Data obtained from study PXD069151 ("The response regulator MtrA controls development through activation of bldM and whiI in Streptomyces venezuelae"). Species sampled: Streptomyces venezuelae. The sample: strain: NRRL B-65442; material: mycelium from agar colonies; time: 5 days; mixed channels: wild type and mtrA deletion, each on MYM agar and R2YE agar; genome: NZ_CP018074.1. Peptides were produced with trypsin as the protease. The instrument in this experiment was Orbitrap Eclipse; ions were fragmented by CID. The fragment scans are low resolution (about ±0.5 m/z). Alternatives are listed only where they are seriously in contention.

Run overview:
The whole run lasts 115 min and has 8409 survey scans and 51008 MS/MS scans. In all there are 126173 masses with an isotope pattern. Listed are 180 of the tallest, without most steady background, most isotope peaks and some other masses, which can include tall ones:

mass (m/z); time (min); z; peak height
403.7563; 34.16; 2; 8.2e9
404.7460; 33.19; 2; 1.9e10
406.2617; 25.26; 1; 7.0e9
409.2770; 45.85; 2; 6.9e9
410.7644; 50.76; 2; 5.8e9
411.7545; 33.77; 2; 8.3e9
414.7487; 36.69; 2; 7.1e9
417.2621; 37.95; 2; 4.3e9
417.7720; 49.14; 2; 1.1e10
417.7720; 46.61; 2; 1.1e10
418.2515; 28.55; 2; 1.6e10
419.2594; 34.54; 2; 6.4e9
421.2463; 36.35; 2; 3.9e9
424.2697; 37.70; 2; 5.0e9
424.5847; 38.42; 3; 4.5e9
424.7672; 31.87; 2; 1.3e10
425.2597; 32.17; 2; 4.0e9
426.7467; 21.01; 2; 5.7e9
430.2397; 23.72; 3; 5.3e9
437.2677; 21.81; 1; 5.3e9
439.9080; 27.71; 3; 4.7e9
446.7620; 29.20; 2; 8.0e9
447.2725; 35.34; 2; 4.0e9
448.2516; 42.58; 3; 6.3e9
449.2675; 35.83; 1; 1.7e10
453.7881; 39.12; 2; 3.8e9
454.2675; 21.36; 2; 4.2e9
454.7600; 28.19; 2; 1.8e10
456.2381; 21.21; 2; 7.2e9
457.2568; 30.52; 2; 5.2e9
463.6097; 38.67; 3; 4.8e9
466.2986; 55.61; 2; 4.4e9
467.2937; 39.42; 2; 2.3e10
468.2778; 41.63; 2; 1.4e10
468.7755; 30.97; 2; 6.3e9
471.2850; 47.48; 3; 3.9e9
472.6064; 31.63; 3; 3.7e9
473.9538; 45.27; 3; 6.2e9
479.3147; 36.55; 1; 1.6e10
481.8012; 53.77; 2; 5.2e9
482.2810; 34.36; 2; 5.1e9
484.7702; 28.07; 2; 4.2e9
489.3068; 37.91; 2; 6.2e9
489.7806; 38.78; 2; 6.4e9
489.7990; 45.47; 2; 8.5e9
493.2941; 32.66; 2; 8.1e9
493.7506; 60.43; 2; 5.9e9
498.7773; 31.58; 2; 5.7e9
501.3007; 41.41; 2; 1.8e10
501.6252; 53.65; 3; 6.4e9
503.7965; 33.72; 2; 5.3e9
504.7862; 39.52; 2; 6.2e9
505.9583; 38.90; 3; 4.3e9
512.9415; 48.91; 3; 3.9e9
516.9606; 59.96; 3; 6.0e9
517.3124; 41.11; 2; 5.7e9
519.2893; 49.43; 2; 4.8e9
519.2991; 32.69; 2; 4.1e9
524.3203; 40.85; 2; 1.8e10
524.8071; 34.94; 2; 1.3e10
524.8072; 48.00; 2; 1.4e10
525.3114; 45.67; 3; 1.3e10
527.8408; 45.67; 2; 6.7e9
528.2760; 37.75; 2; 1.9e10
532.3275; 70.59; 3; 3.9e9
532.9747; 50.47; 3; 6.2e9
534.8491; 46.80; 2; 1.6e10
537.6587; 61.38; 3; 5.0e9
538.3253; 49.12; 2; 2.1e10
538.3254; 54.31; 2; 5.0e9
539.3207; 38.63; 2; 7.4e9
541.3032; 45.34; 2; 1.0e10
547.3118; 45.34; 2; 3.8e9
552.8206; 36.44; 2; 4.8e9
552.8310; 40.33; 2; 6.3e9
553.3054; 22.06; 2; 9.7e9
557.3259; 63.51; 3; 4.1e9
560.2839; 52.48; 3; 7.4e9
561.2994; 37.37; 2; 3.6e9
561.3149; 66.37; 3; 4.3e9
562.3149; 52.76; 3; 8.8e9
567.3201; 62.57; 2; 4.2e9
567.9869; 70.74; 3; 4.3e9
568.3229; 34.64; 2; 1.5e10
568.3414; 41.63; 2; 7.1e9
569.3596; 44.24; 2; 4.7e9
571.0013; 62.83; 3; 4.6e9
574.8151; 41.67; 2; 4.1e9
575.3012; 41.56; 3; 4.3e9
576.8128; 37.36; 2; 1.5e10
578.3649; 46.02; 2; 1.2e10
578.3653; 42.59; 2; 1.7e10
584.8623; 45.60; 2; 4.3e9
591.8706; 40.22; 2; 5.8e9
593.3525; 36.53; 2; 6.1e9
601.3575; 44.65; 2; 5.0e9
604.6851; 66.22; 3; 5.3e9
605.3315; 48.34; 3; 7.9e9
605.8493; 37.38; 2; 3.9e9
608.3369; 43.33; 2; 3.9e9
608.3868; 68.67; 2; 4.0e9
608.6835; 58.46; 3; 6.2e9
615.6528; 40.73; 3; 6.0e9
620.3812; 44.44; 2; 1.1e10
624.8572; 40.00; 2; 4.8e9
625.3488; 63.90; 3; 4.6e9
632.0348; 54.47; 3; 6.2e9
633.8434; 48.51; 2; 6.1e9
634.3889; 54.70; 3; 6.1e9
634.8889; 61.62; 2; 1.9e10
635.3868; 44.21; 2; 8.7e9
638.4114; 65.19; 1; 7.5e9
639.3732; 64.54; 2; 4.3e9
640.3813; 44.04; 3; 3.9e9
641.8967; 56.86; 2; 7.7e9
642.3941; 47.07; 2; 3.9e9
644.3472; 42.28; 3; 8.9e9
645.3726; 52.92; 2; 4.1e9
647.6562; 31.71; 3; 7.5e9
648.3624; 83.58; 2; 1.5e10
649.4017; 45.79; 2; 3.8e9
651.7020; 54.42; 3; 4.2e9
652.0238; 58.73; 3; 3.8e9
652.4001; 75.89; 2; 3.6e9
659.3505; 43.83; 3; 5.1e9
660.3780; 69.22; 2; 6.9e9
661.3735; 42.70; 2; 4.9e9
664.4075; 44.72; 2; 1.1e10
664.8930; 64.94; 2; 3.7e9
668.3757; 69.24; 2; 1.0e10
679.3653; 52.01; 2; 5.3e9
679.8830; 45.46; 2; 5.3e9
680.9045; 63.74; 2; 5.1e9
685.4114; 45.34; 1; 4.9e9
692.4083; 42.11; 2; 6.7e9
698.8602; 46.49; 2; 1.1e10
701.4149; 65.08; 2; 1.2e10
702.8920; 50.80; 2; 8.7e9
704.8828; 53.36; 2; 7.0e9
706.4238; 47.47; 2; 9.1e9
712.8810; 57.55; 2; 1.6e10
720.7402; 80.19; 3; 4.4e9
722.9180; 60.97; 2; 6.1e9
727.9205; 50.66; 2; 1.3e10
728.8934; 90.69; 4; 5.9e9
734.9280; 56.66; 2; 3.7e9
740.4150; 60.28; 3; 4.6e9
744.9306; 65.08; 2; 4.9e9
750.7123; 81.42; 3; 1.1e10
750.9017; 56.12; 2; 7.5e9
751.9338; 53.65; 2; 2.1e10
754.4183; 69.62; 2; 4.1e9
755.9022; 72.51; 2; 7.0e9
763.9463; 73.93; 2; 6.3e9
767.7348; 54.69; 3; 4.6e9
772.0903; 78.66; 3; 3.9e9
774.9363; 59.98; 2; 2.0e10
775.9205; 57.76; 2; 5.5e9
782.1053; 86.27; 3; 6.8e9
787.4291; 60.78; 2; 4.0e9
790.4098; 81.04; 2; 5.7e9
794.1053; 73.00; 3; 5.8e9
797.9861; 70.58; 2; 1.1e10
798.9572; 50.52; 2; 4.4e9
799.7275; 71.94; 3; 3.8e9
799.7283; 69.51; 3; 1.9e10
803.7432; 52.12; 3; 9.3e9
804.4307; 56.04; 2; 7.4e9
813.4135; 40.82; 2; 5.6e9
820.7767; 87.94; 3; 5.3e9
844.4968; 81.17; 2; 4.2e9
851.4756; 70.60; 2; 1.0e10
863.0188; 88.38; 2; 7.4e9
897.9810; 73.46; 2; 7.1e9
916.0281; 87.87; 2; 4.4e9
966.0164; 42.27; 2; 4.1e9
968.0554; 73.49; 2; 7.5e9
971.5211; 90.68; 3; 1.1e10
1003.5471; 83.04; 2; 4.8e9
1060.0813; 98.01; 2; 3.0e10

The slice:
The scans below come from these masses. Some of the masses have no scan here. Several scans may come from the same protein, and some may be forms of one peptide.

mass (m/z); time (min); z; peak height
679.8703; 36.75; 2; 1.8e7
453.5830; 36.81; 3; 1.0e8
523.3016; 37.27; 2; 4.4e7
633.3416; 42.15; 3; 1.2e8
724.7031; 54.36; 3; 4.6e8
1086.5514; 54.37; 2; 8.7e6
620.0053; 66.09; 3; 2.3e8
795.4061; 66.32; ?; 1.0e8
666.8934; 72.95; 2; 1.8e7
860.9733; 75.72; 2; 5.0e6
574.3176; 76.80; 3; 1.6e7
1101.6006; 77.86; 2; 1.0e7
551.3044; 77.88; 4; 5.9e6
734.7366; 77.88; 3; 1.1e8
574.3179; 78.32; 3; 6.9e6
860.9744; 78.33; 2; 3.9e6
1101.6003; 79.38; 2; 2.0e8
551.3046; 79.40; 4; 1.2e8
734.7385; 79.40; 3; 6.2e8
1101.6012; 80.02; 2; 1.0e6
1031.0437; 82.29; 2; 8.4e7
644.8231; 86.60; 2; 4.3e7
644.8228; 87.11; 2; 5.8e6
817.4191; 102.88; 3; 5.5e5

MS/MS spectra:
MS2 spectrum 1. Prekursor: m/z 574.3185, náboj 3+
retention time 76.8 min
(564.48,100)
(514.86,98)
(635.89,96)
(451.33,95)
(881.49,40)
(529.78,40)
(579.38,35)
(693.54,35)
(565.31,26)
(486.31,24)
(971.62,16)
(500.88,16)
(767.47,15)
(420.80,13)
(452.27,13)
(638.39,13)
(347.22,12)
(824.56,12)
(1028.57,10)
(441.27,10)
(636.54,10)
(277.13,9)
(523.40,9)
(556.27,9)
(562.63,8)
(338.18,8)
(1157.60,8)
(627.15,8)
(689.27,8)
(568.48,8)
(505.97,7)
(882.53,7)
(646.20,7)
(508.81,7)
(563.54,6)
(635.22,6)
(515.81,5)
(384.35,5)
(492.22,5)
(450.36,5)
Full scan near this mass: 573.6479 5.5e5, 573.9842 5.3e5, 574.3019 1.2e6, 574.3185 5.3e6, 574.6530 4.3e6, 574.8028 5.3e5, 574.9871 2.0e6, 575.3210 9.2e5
Peak assignments:
mz,ion
451.33,y(1)
564.48,y(2)
693.54,y(3)
347.22,y(3)²⁺
420.80,y(4)²⁺
523.40,b(2)
638.39,b(3)
767.47,b(4)
384.35,b(4)²⁺
881.49,b(5)
441.27,b(5)²⁺
1028.57,b(6)
514.86,b(6)²⁺
1157.60,b(7)
579.38,b(7)²⁺
505.97,b(6)-H2O²⁺
568.48,parent-H2O³⁺
565.31,y(2) 13C
882.53,b(5) 13C
Proposed peptides:
  [+304.2071]-FADENFELK[+304.2071] [very high, 99%]
Protein: Peptidyl-prolyl cis-trans isomerase (DEJ50_14100, A0A5P2D205)

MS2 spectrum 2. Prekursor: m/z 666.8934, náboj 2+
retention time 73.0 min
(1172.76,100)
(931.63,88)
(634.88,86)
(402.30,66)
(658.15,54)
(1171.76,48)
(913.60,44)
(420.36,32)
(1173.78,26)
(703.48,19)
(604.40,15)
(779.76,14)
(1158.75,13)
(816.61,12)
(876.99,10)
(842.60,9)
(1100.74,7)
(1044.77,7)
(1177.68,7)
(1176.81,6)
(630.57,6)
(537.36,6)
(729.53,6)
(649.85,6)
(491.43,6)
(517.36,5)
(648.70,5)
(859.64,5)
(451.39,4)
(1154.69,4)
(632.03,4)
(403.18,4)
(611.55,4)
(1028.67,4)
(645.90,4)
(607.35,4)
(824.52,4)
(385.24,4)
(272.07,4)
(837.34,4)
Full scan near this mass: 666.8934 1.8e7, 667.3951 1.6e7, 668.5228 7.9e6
Peak assignments:
mz,ion
402.30,y(3)
517.36,y(4)
630.57,y(5)
729.53,y(6)
842.60,y(7)
913.60,y(8)
420.36,b(1)
491.43,b(2)
604.40,b(3)
703.48,b(4)
816.61,b(5)
931.63,b(6)
1044.77,b(7)
1158.75,b(8)
385.24,y(3)-NH3
824.52,y(7)-H2O
658.15,parent-H2O²⁺
403.18,y(3) 13C
Proposed peptides:
  [+304.2071]-DALVLDLNR [very high, 99%]
Protein: Phosphoribosyl transferase (DEJ46_02140, A0A5P2AKJ5)

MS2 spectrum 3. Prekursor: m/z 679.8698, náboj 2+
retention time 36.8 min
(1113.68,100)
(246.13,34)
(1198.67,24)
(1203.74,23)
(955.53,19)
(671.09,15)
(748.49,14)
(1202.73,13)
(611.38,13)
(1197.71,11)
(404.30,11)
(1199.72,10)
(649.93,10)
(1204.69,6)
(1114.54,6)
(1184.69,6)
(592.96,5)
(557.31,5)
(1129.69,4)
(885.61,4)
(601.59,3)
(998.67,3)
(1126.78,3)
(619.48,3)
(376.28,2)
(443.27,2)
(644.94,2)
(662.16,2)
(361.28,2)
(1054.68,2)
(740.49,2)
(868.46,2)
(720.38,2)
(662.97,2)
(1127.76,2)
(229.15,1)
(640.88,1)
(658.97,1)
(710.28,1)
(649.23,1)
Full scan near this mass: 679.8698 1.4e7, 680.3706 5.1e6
Peak assignments:
mz,ion
246.13,y(2)
361.28,y(3)
611.38,y(5)
955.53,y(8)
404.30,b(1)
619.48,b(3)
748.49,b(4)
885.61,b(5)
443.27,b(5)²⁺
998.67,b(6)
1113.68,b(7)
557.31,b(7)²⁺
1184.69,b(8)
592.96,b(8)²⁺
601.59,b(3)-H2O
376.28,a(1)
671.09,parent-H2O²⁺
1114.54,b(7) 13C
Proposed peptides:
  [+304.2071]-VSQEHLDAR [very high, 99%]
Protein: TetR/AcrR family transcriptional regulator (DEJ46_34245, A0A5P2AZ99)

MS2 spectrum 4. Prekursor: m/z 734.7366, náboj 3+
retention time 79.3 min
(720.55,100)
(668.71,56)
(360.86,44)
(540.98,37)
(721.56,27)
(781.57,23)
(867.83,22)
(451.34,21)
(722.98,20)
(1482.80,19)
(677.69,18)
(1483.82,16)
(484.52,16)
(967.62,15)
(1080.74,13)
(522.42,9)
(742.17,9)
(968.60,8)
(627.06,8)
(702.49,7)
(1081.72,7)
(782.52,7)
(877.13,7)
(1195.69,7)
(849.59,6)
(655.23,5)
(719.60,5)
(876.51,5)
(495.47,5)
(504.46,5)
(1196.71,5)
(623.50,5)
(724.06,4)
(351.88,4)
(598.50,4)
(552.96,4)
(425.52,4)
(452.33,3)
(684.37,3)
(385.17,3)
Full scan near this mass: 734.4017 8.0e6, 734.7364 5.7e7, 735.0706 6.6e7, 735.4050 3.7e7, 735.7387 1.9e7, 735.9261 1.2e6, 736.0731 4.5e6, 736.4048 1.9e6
Peak assignments:
mz,ion
451.34,y(1)
522.42,y(2)
623.50,y(3)
720.55,y(4)
360.86,y(4)²⁺
425.52,y(5)²⁺
781.57,b(4)
967.62,b(5)
484.52,b(5)²⁺
1080.74,b(6)
540.98,b(6)²⁺
1195.69,b(7)
598.50,b(7)²⁺
627.06,b(8)²⁺
677.69,b(9)²⁺
1482.80,b(10)
742.17,b(10)²⁺
876.51,b(13)²⁺
495.47,y(7)-H2O²⁺
552.96,y(8)-H2O²⁺
668.71,b(9)-H2O²⁺
867.83,b(13)-H2O²⁺
452.33,y(1) 13C
721.56,y(4) 13C
782.52,b(4) 13C
968.60,b(5) 13C
1081.72,b(6) 13C
1196.71,b(7) 13C
1483.82,b(10) 13C
Proposed peptides:
  [+304.2071]-AEYIWIDGTEPTAK[+304.2071] [very high, 99%]
Protein: Glutamine synthetase (DEJ46_28785, A0A5P2B2P3)

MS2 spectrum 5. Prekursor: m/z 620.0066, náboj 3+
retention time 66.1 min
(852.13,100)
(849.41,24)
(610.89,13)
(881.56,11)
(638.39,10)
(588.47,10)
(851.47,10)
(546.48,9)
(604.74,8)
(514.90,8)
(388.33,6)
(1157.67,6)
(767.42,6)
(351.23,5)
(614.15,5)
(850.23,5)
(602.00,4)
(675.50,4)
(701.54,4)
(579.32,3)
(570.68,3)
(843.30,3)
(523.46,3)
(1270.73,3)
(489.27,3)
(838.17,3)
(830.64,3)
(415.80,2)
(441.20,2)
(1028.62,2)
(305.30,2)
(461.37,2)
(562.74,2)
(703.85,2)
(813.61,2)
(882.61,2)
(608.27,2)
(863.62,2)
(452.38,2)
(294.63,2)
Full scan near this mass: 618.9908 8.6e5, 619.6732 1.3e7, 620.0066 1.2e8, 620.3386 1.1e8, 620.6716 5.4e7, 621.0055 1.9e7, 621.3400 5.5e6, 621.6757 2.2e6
Against scan 1, the neutral mass is about 137.06 Da heavier. Recurring here: that scan's b(2), b(3), b(4), b(5), b(6), b(6)²⁺, b(7) and b(7)²⁺. Shifted by that mass, divided by the ion's charge: that scan's y(1) to 588.47 (y(2) here), y(2) to 701.54 (y(3) here), y(3) to 830.64 (y(4) here), y(3)²⁺ to 415.80 (y(4)²⁺ here), y(4)²⁺ to 489.27 (y(5)²⁺ here).
Peak assignments:
mz,ion
588.47,y(2)
701.54,y(3)
351.23,y(3)²⁺
830.64,y(4)
415.80,y(4)²⁺
489.27,y(5)²⁺
546.48,y(6)²⁺
610.89,y(7)²⁺
452.38,b(1)
523.46,b(2)
638.39,b(3)
767.42,b(4)
881.56,b(5)
1028.62,b(6)
514.90,b(6)²⁺
1157.67,b(7)
579.32,b(7)²⁺
1270.73,b(8)
852.13,b(9)²⁺
602.00,y(7)-H2O²⁺
614.15,parent-H2O³⁺
882.61,b(5) 13C
Proposed peptides:
  [+304.2071]-FADENFELK[+304.2071]H [very high, 99%]
Protein: Peptidyl-prolyl cis-trans isomerase (DEJ50_14100, A0A5P2D205)

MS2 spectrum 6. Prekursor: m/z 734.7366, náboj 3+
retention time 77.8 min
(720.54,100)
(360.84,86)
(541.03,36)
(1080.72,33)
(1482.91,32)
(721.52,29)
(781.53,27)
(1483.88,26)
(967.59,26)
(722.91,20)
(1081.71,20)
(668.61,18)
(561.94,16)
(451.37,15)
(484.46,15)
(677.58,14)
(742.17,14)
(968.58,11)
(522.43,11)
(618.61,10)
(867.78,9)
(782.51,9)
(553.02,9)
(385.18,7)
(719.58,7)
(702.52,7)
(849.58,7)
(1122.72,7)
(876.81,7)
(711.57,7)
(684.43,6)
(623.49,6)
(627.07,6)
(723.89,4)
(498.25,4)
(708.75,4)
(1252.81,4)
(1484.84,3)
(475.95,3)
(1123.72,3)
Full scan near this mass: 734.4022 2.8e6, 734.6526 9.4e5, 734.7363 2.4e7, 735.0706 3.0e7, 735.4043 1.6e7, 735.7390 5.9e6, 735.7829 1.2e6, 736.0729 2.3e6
Same precursor as scan 4. Shared peaks include scan 4's b(10), b(10)²⁺, b(13)²⁺, y(1), y(2), y(3), y(4) and y(4)²⁺.
Peak assignments:
mz,ion
451.37,y(1)
522.43,y(2)
623.49,y(3)
720.54,y(4)
360.84,y(4)²⁺
475.95,y(6)²⁺
1122.72,y(8)
561.94,y(8)²⁺
618.61,y(9)²⁺
711.57,y(10)²⁺
781.53,b(4)
967.59,b(5)
484.46,b(5)²⁺
1080.72,b(6)
541.03,b(6)²⁺
1252.81,b(8)
627.07,b(8)²⁺
677.58,b(9)²⁺
1482.91,b(10)
742.17,b(10)²⁺
876.81,b(13)²⁺
553.02,y(8)-H2O²⁺
867.78,b(13)-H2O²⁺
668.61,b(9)-H2O²⁺ or b(3)
721.52,y(4) 13C
782.51,b(4) 13C
968.58,b(5) 13C
1081.71,b(6) 13C
1123.72,y(8) 13C
1483.88,b(10) 13C
Proposed peptides:
  [+304.2071]-AEYIWIDGTEPTAK[+304.2071] [very high, 99%]
Protein: Glutamine synthetase (DEJ46_28785, A0A5P2B2P3)

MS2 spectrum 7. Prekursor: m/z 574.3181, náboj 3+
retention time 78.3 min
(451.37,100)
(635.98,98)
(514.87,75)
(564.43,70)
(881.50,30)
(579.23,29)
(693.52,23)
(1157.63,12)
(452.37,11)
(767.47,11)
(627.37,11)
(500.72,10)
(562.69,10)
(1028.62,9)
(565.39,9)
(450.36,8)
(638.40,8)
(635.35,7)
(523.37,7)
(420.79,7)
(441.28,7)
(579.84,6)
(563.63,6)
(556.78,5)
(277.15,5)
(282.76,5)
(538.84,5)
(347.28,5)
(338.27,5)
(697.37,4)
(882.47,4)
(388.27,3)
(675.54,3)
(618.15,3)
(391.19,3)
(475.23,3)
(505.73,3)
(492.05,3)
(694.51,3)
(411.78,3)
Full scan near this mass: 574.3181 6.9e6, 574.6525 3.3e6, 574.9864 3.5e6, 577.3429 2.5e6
Same precursor as scan 1, but 2 min later. Recurring here: that scan's b(6)²⁺, b(7), b(7)²⁺, y(1), y(2), y(3), y(3)²⁺ and y(4)²⁺.
Peak assignments:
mz,ion
451.37,y(1)
564.43,y(2)
282.76,y(2)²⁺
693.52,y(3)
347.28,y(3)²⁺
420.79,y(4)²⁺
635.35,y(8)²⁺
523.37,b(2)
638.40,b(3)
767.47,b(4)
881.50,b(5)
441.28,b(5)²⁺
1028.62,b(6)
514.87,b(6)²⁺
1157.63,b(7)
579.23,b(7)²⁺
675.54,y(3)-H2O
411.78,y(4)-H2O²⁺
505.73,b(6)-H2O²⁺
565.39,y(2) 13C
694.51,y(3) 13C
882.47,b(5) 13C
Proposed peptides:
  [+304.2071]-FADENFELK[+304.2071] [very high, 99%]
Protein: Peptidyl-prolyl cis-trans isomerase (DEJ50_14100, A0A5P2D205)

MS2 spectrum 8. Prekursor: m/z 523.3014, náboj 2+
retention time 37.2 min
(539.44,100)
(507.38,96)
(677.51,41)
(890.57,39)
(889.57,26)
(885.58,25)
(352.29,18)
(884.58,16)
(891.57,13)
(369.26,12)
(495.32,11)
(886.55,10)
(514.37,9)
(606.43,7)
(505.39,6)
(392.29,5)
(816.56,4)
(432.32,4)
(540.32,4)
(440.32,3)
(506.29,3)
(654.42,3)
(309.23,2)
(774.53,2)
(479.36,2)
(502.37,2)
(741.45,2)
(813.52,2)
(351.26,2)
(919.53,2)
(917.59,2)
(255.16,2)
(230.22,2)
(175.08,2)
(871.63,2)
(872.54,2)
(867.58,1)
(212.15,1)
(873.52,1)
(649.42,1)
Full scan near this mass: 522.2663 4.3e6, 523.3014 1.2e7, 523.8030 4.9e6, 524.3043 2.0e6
Peak assignments:
mz,ion
369.26,y(3)
440.32,y(4)
539.44,y(5)
654.42,y(6)
392.29,b(1)
507.38,b(2)
606.43,b(3)
677.51,b(4)
774.53,b(5)
352.29,y(3)-NH3
479.36,a(2)
514.37,parent-H2O²⁺
540.32,y(5) 13C
Proposed peptides:
  [+304.2071]-SDVAPPR [very high, 99%]
Protein: LysR family transcriptional regulator (DEJ48_03605, A0A5P2BQ48)

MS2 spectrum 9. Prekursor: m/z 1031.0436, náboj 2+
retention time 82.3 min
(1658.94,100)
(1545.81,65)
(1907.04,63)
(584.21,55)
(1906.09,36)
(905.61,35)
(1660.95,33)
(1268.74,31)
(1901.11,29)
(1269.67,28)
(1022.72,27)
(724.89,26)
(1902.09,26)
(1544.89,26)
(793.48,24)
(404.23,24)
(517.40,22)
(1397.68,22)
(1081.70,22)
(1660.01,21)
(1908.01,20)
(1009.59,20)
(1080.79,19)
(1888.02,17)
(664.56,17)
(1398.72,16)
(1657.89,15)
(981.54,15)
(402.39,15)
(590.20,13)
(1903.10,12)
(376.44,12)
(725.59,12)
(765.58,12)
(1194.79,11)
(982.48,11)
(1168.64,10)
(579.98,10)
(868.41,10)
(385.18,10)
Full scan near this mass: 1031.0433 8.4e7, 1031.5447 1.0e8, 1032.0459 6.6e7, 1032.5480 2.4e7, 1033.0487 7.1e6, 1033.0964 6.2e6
Peak assignments:
mz,ion
402.39,y(3)
868.41,y(7)
981.54,y(8)
584.21,y(10)²⁺
1268.74,y(11)
1397.68,y(12)
1657.89,y(14)
404.23,b(1)
664.56,b(3)
793.48,b(4)
1080.79,b(7)
385.18,y(3)-NH3
376.44,a(1)
765.58,a(4)
517.40,y(4) or b(2)
1544.89,y(13) or b(11)
982.48,y(8) 13C
1269.67,y(11) 13C
1398.72,y(12) 13C
Proposed peptides:
  [+304.2071]-VIFETGELSTYDNIR [very high, 99%]
Protein: Deoxyribose-phosphate aldolase (deoC, A0A5P2B4B9)

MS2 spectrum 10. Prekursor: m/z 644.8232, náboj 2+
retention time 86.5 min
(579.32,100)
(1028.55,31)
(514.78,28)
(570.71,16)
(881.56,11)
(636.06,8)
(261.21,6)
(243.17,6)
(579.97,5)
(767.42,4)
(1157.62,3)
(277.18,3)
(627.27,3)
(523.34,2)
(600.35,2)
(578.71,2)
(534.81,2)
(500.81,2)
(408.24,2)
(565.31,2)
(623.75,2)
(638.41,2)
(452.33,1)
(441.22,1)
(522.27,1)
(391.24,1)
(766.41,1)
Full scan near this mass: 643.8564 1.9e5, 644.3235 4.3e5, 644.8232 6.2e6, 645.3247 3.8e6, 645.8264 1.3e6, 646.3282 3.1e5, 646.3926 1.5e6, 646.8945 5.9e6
Compared with scan 7, the neutral mass is about 432.30 Da lighter. Shared peaks include scan 7's b(2), b(3), b(4), b(5), b(6) and b(7). Moved by the same mass: scan 7's y(3) to 261.21 (y(2) here).
Peak assignments:
mz,ion
261.21,y(2)
408.24,y(3)
452.33,b(1)
523.34,b(2)
638.41,b(3)
767.42,b(4)
881.56,b(5)
1028.55,b(6)
1157.62,b(7)
243.17,y(2)-H2O
636.06,parent-H2O²⁺
Proposed peptides:
  [+304.2071]-FADENFEL [very high, 99%]
Protein: Peptidyl-prolyl cis-trans isomerase (DEJ50_14100, A0A5P2D205)

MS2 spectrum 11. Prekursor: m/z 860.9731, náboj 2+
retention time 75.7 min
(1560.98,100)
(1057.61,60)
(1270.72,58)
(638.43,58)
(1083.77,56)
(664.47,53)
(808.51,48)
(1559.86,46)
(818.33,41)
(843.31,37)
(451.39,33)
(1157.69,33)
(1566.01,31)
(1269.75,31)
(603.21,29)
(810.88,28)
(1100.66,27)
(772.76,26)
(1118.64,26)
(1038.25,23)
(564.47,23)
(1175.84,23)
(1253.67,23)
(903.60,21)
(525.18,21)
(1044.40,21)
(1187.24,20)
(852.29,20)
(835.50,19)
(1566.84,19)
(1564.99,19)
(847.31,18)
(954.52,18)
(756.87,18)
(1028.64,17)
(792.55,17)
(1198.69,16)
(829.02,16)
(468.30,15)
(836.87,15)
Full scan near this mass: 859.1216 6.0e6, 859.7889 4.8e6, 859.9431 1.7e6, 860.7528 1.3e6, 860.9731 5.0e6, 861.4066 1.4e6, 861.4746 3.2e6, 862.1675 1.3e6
The same neutral mass as scan 7, at another charge, but 3 min earlier. Shared peaks include that scan's b(3), b(6), b(7), y(1) and y(2).
Peak assignments:
mz,ion
451.39,y(1)
564.47,y(2)
954.52,y(5)
1083.77,y(6)
1198.69,y(7)
1269.75,y(8)
638.43,b(3)
1028.64,b(6)
1157.69,b(7)
1270.72,b(8)
1253.67,b(8)-NH3
852.29,parent-H2O²⁺
Proposed peptides:
  [+304.2071]-FADENFELK[+304.2071] [very high, 99%]
Protein: Peptidyl-prolyl cis-trans isomerase (DEJ50_14100, A0A5P2D205)

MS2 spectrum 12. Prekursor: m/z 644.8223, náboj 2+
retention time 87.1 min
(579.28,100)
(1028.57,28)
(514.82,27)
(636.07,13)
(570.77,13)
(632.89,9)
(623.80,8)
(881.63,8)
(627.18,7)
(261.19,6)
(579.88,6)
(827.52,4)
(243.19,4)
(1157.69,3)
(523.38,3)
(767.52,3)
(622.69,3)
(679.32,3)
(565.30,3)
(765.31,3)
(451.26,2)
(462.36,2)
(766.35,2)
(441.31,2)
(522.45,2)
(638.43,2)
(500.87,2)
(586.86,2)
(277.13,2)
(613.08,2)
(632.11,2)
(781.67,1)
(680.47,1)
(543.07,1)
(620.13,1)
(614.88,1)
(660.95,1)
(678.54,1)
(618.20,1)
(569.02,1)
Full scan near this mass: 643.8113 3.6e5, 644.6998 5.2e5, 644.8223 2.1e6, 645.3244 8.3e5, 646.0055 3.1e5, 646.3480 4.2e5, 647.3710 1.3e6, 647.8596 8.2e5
Same precursor as scan 10. Shared peaks include that scan's b(2), b(4), b(5), b(6), b(7) and y(2).
Peak assignments:
mz,ion
261.19,y(2)
523.38,b(2)
767.52,b(4)
881.63,b(5)
1028.57,b(6)
1157.69,b(7)
243.19,y(2)-H2O
636.07,parent-H2O²⁺
Proposed peptides:
  [+304.2071]-FADENFEL [very high, 99%]
Protein: Peptidyl-prolyl cis-trans isomerase (DEJ50_14100, A0A5P2D205)

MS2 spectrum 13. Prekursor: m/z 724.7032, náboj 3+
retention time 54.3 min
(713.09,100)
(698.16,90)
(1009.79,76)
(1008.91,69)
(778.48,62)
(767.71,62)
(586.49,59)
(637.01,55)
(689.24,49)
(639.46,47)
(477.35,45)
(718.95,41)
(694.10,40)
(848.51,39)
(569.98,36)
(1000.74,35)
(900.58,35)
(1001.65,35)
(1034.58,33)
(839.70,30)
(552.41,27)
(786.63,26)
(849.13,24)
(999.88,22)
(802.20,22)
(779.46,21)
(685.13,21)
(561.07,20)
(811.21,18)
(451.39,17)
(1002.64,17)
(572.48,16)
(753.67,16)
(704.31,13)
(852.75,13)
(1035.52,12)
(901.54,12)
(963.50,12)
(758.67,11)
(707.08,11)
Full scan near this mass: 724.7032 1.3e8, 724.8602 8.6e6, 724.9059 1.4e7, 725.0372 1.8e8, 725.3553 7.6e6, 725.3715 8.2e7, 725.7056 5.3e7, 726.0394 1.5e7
Peak assignments:
mz,ion
451.39,y(1)
552.41,y(2)
639.46,y(3)
786.63,y(4)
900.58,y(5)
1001.65,y(6)
569.98,y(7)²⁺
698.16,y(11)²⁺
848.51,y(13)²⁺
477.35,b(2)
778.48,b(4)
963.50,b(7)
1034.58,b(8)
586.49,b(9)²⁺
637.01,b(10)²⁺
694.10,b(11)²⁺
767.71,b(12)²⁺
811.21,b(13)²⁺
561.07,y(7)-H2O²⁺
839.70,y(13)-H2O²⁺
685.13,b(11)-H2O²⁺
758.67,b(12)-H2O²⁺
718.95,parent-H2O³⁺
779.46,b(4) 13C
901.54,y(5) 13C
1002.64,y(6) 13C
1035.52,b(8) 13C
Proposed peptides:
  [+304.2071]-GDWN[+0.9840]GAGAHTNFSTK[+304.2071] [high, 95%]
Protein: Glutamine synthetase (DEJ46_28785, A0A5P2B2P3)

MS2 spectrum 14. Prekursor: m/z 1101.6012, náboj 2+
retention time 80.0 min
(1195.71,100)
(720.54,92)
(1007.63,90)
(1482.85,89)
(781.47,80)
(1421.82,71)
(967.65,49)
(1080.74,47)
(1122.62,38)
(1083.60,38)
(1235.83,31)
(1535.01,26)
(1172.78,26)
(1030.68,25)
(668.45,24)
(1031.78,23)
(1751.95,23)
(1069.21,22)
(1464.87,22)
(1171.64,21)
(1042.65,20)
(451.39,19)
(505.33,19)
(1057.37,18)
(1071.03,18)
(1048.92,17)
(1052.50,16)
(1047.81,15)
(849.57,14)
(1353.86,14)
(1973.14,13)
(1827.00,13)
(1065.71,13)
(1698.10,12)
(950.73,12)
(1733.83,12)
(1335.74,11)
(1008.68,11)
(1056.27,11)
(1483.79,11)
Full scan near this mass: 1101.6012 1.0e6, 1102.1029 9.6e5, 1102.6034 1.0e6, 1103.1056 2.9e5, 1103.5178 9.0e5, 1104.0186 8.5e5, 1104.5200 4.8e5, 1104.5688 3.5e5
The same neutral mass as scan 4, in a different charge state. Shared peaks include scan 4's b(4), b(5), b(6), b(7), b(10), y(1) and y(4).
Peak assignments:
mz,ion
451.39,y(1)
720.54,y(4)
849.57,y(5)
950.73,y(6)
1007.63,y(7)
1122.62,y(8)
1235.83,y(9)
1421.82,y(10)
1535.01,y(11)
1698.10,y(12)
1827.00,y(13)
505.33,b(2)
668.45,b(3)
781.47,b(4)
967.65,b(5)
1080.74,b(6)
1195.71,b(7)
1353.86,b(9)
1482.85,b(10)
1751.95,b(13)
1335.74,b(9)-H2O
1464.87,b(10)-H2O
1008.68,y(7) 13C
1483.79,b(10) 13C
Proposed peptides:
  [+304.2071]-AEYIWIDGTEPTAK[+304.2071] [very high, 99%]
Protein: Glutamine synthetase (DEJ46_28785, A0A5P2B2P3)

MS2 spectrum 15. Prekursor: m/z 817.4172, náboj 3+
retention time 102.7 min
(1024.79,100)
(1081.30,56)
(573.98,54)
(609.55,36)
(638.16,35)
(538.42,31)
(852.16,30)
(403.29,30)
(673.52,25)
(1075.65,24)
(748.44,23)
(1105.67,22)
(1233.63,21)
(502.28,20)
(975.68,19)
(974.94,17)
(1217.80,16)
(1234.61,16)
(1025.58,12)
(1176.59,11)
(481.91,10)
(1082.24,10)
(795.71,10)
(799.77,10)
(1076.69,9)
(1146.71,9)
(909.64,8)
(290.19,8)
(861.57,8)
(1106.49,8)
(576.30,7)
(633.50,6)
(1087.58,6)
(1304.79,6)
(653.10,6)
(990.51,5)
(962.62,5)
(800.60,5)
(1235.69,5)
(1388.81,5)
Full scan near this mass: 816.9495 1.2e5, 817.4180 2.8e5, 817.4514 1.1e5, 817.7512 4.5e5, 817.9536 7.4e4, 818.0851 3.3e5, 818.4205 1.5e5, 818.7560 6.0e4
Peak assignments:
mz,ion
290.19,y(2)
403.29,y(3)
502.28,y(4)
633.50,y(5)
748.44,y(6)
861.57,y(7)
990.51,y(8)
1105.67,y(9)
1176.59,y(10)
1233.63,y(11)
1304.79,y(12)
653.10,y(12)²⁺
962.62,b(7)
481.91,b(7)²⁺
1075.65,b(8)
538.42,b(8)²⁺
1146.71,b(9)
573.98,b(9)²⁺
1217.80,b(10)
609.55,b(10)²⁺
638.16,b(11)²⁺
673.52,b(12)²⁺
795.71,b(14)²⁺
852.16,b(15)²⁺
909.64,b(16)²⁺
974.94,b(17)²⁺
1024.79,b(18)²⁺
1081.30,b(19)²⁺
1087.58,y(9)-H2O
576.30,a(3)
1076.69,b(8) 13C
1106.49,y(9) 13C
1234.61,y(11) 13C
Proposed peptides:
  [+304.2071]-LADTADAIAAGADEIDMVIDR [very high, 99%]
Protein: Deoxyribose-phosphate aldolase (deoC, A0A5P2B4B9)

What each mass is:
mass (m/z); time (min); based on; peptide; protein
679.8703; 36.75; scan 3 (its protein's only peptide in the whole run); [+304.2071]-VSQEHLDAR; TetR/AcrR family transcriptional regulator (A0A5P2AZ99) (rests on one peptide)
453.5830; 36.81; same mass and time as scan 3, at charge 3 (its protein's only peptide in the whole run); [+304.2071]-VSQEHLDAR; TetR/AcrR family transcriptional regulator (A0A5P2AZ99) (rests on one peptide)
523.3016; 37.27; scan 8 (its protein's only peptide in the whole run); [+304.2071]-SDVAPPR; LysR family transcriptional regulator (A0A5P2BQ48) (rests on one peptide)
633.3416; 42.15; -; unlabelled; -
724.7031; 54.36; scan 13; [+304.2071]-GDWN[+0.9840]GAGAHTNFSTK[+304.2071]; Glutamine synthetase (A0A5P2B2P3)
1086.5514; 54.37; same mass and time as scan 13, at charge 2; [+304.2071]-GDWN[+0.9840]GAGAHTNFSTK[+304.2071]; Glutamine synthetase (A0A5P2B2P3)
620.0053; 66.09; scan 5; [+304.2071]-FADENFELK[+304.2071]H; Peptidyl-prolyl cis-trans isomerase (A0A5P2D205)
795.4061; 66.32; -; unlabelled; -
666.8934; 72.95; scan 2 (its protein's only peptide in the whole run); [+304.2071]-DALVLDLNR; Phosphoribosyl transferase (A0A5P2AKJ5) (rests on one peptide)
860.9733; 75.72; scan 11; [+304.2071]-FADENFELK[+304.2071]; Peptidyl-prolyl cis-trans isomerase (A0A5P2D205)
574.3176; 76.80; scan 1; [+304.2071]-FADENFELK[+304.2071]; Peptidyl-prolyl cis-trans isomerase (A0A5P2D205)
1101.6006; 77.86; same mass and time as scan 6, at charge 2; [+304.2071]-AEYIWIDGTEPTAK[+304.2071]; Glutamine synthetase (A0A5P2B2P3)
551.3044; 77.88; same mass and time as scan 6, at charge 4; [+304.2071]-AEYIWIDGTEPTAK[+304.2071]; Glutamine synthetase (A0A5P2B2P3)
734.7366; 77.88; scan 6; [+304.2071]-AEYIWIDGTEPTAK[+304.2071]; Glutamine synthetase (A0A5P2B2P3)
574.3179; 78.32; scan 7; [+304.2071]-FADENFELK[+304.2071]; Peptidyl-prolyl cis-trans isomerase (A0A5P2D205)
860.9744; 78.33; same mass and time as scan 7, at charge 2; [+304.2071]-FADENFELK[+304.2071]; Peptidyl-prolyl cis-trans isomerase (A0A5P2D205)
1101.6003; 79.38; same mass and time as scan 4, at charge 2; [+304.2071]-AEYIWIDGTEPTAK[+304.2071]; Glutamine synthetase (A0A5P2B2P3)
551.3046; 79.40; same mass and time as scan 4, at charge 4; [+304.2071]-AEYIWIDGTEPTAK[+304.2071]; Glutamine synthetase (A0A5P2B2P3)
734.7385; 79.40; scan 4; [+304.2071]-AEYIWIDGTEPTAK[+304.2071]; Glutamine synthetase (A0A5P2B2P3)
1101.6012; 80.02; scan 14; [+304.2071]-AEYIWIDGTEPTAK[+304.2071]; Glutamine synthetase (A0A5P2B2P3)
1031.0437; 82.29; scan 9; [+304.2071]-VIFETGELSTYDNIR; deoC
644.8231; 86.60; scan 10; [+304.2071]-FADENFEL; Peptidyl-prolyl cis-trans isomerase (A0A5P2D205)
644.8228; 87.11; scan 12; [+304.2071]-FADENFEL; Peptidyl-prolyl cis-trans isomerase (A0A5P2D205)
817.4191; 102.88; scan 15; [+304.2071]-LADTADAIAAGADEIDMVIDR; deoC

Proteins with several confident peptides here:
- Scans 1, 5, 7, 10, 11 and 12: 3 peptides of Peptidyl-prolyl cis-trans isomerase (DEJ50_14100, A0A5P2D205). These scans cover residues 83-92 of its 164 residues.
- Scans 4, 6, 13 and 14: 2 peptides of Glutamine synthetase (DEJ46_28785, A0A5P2B2P3). These scans cover residues 5-18 and 223-237 of its 343 residues.
- Scans 9 and 15: 2 peptides of Deoxyribose-phosphate aldolase (deoC, A0A5P2B4B9). These scans cover residues 140-160 and 190-204 of its 319 residues.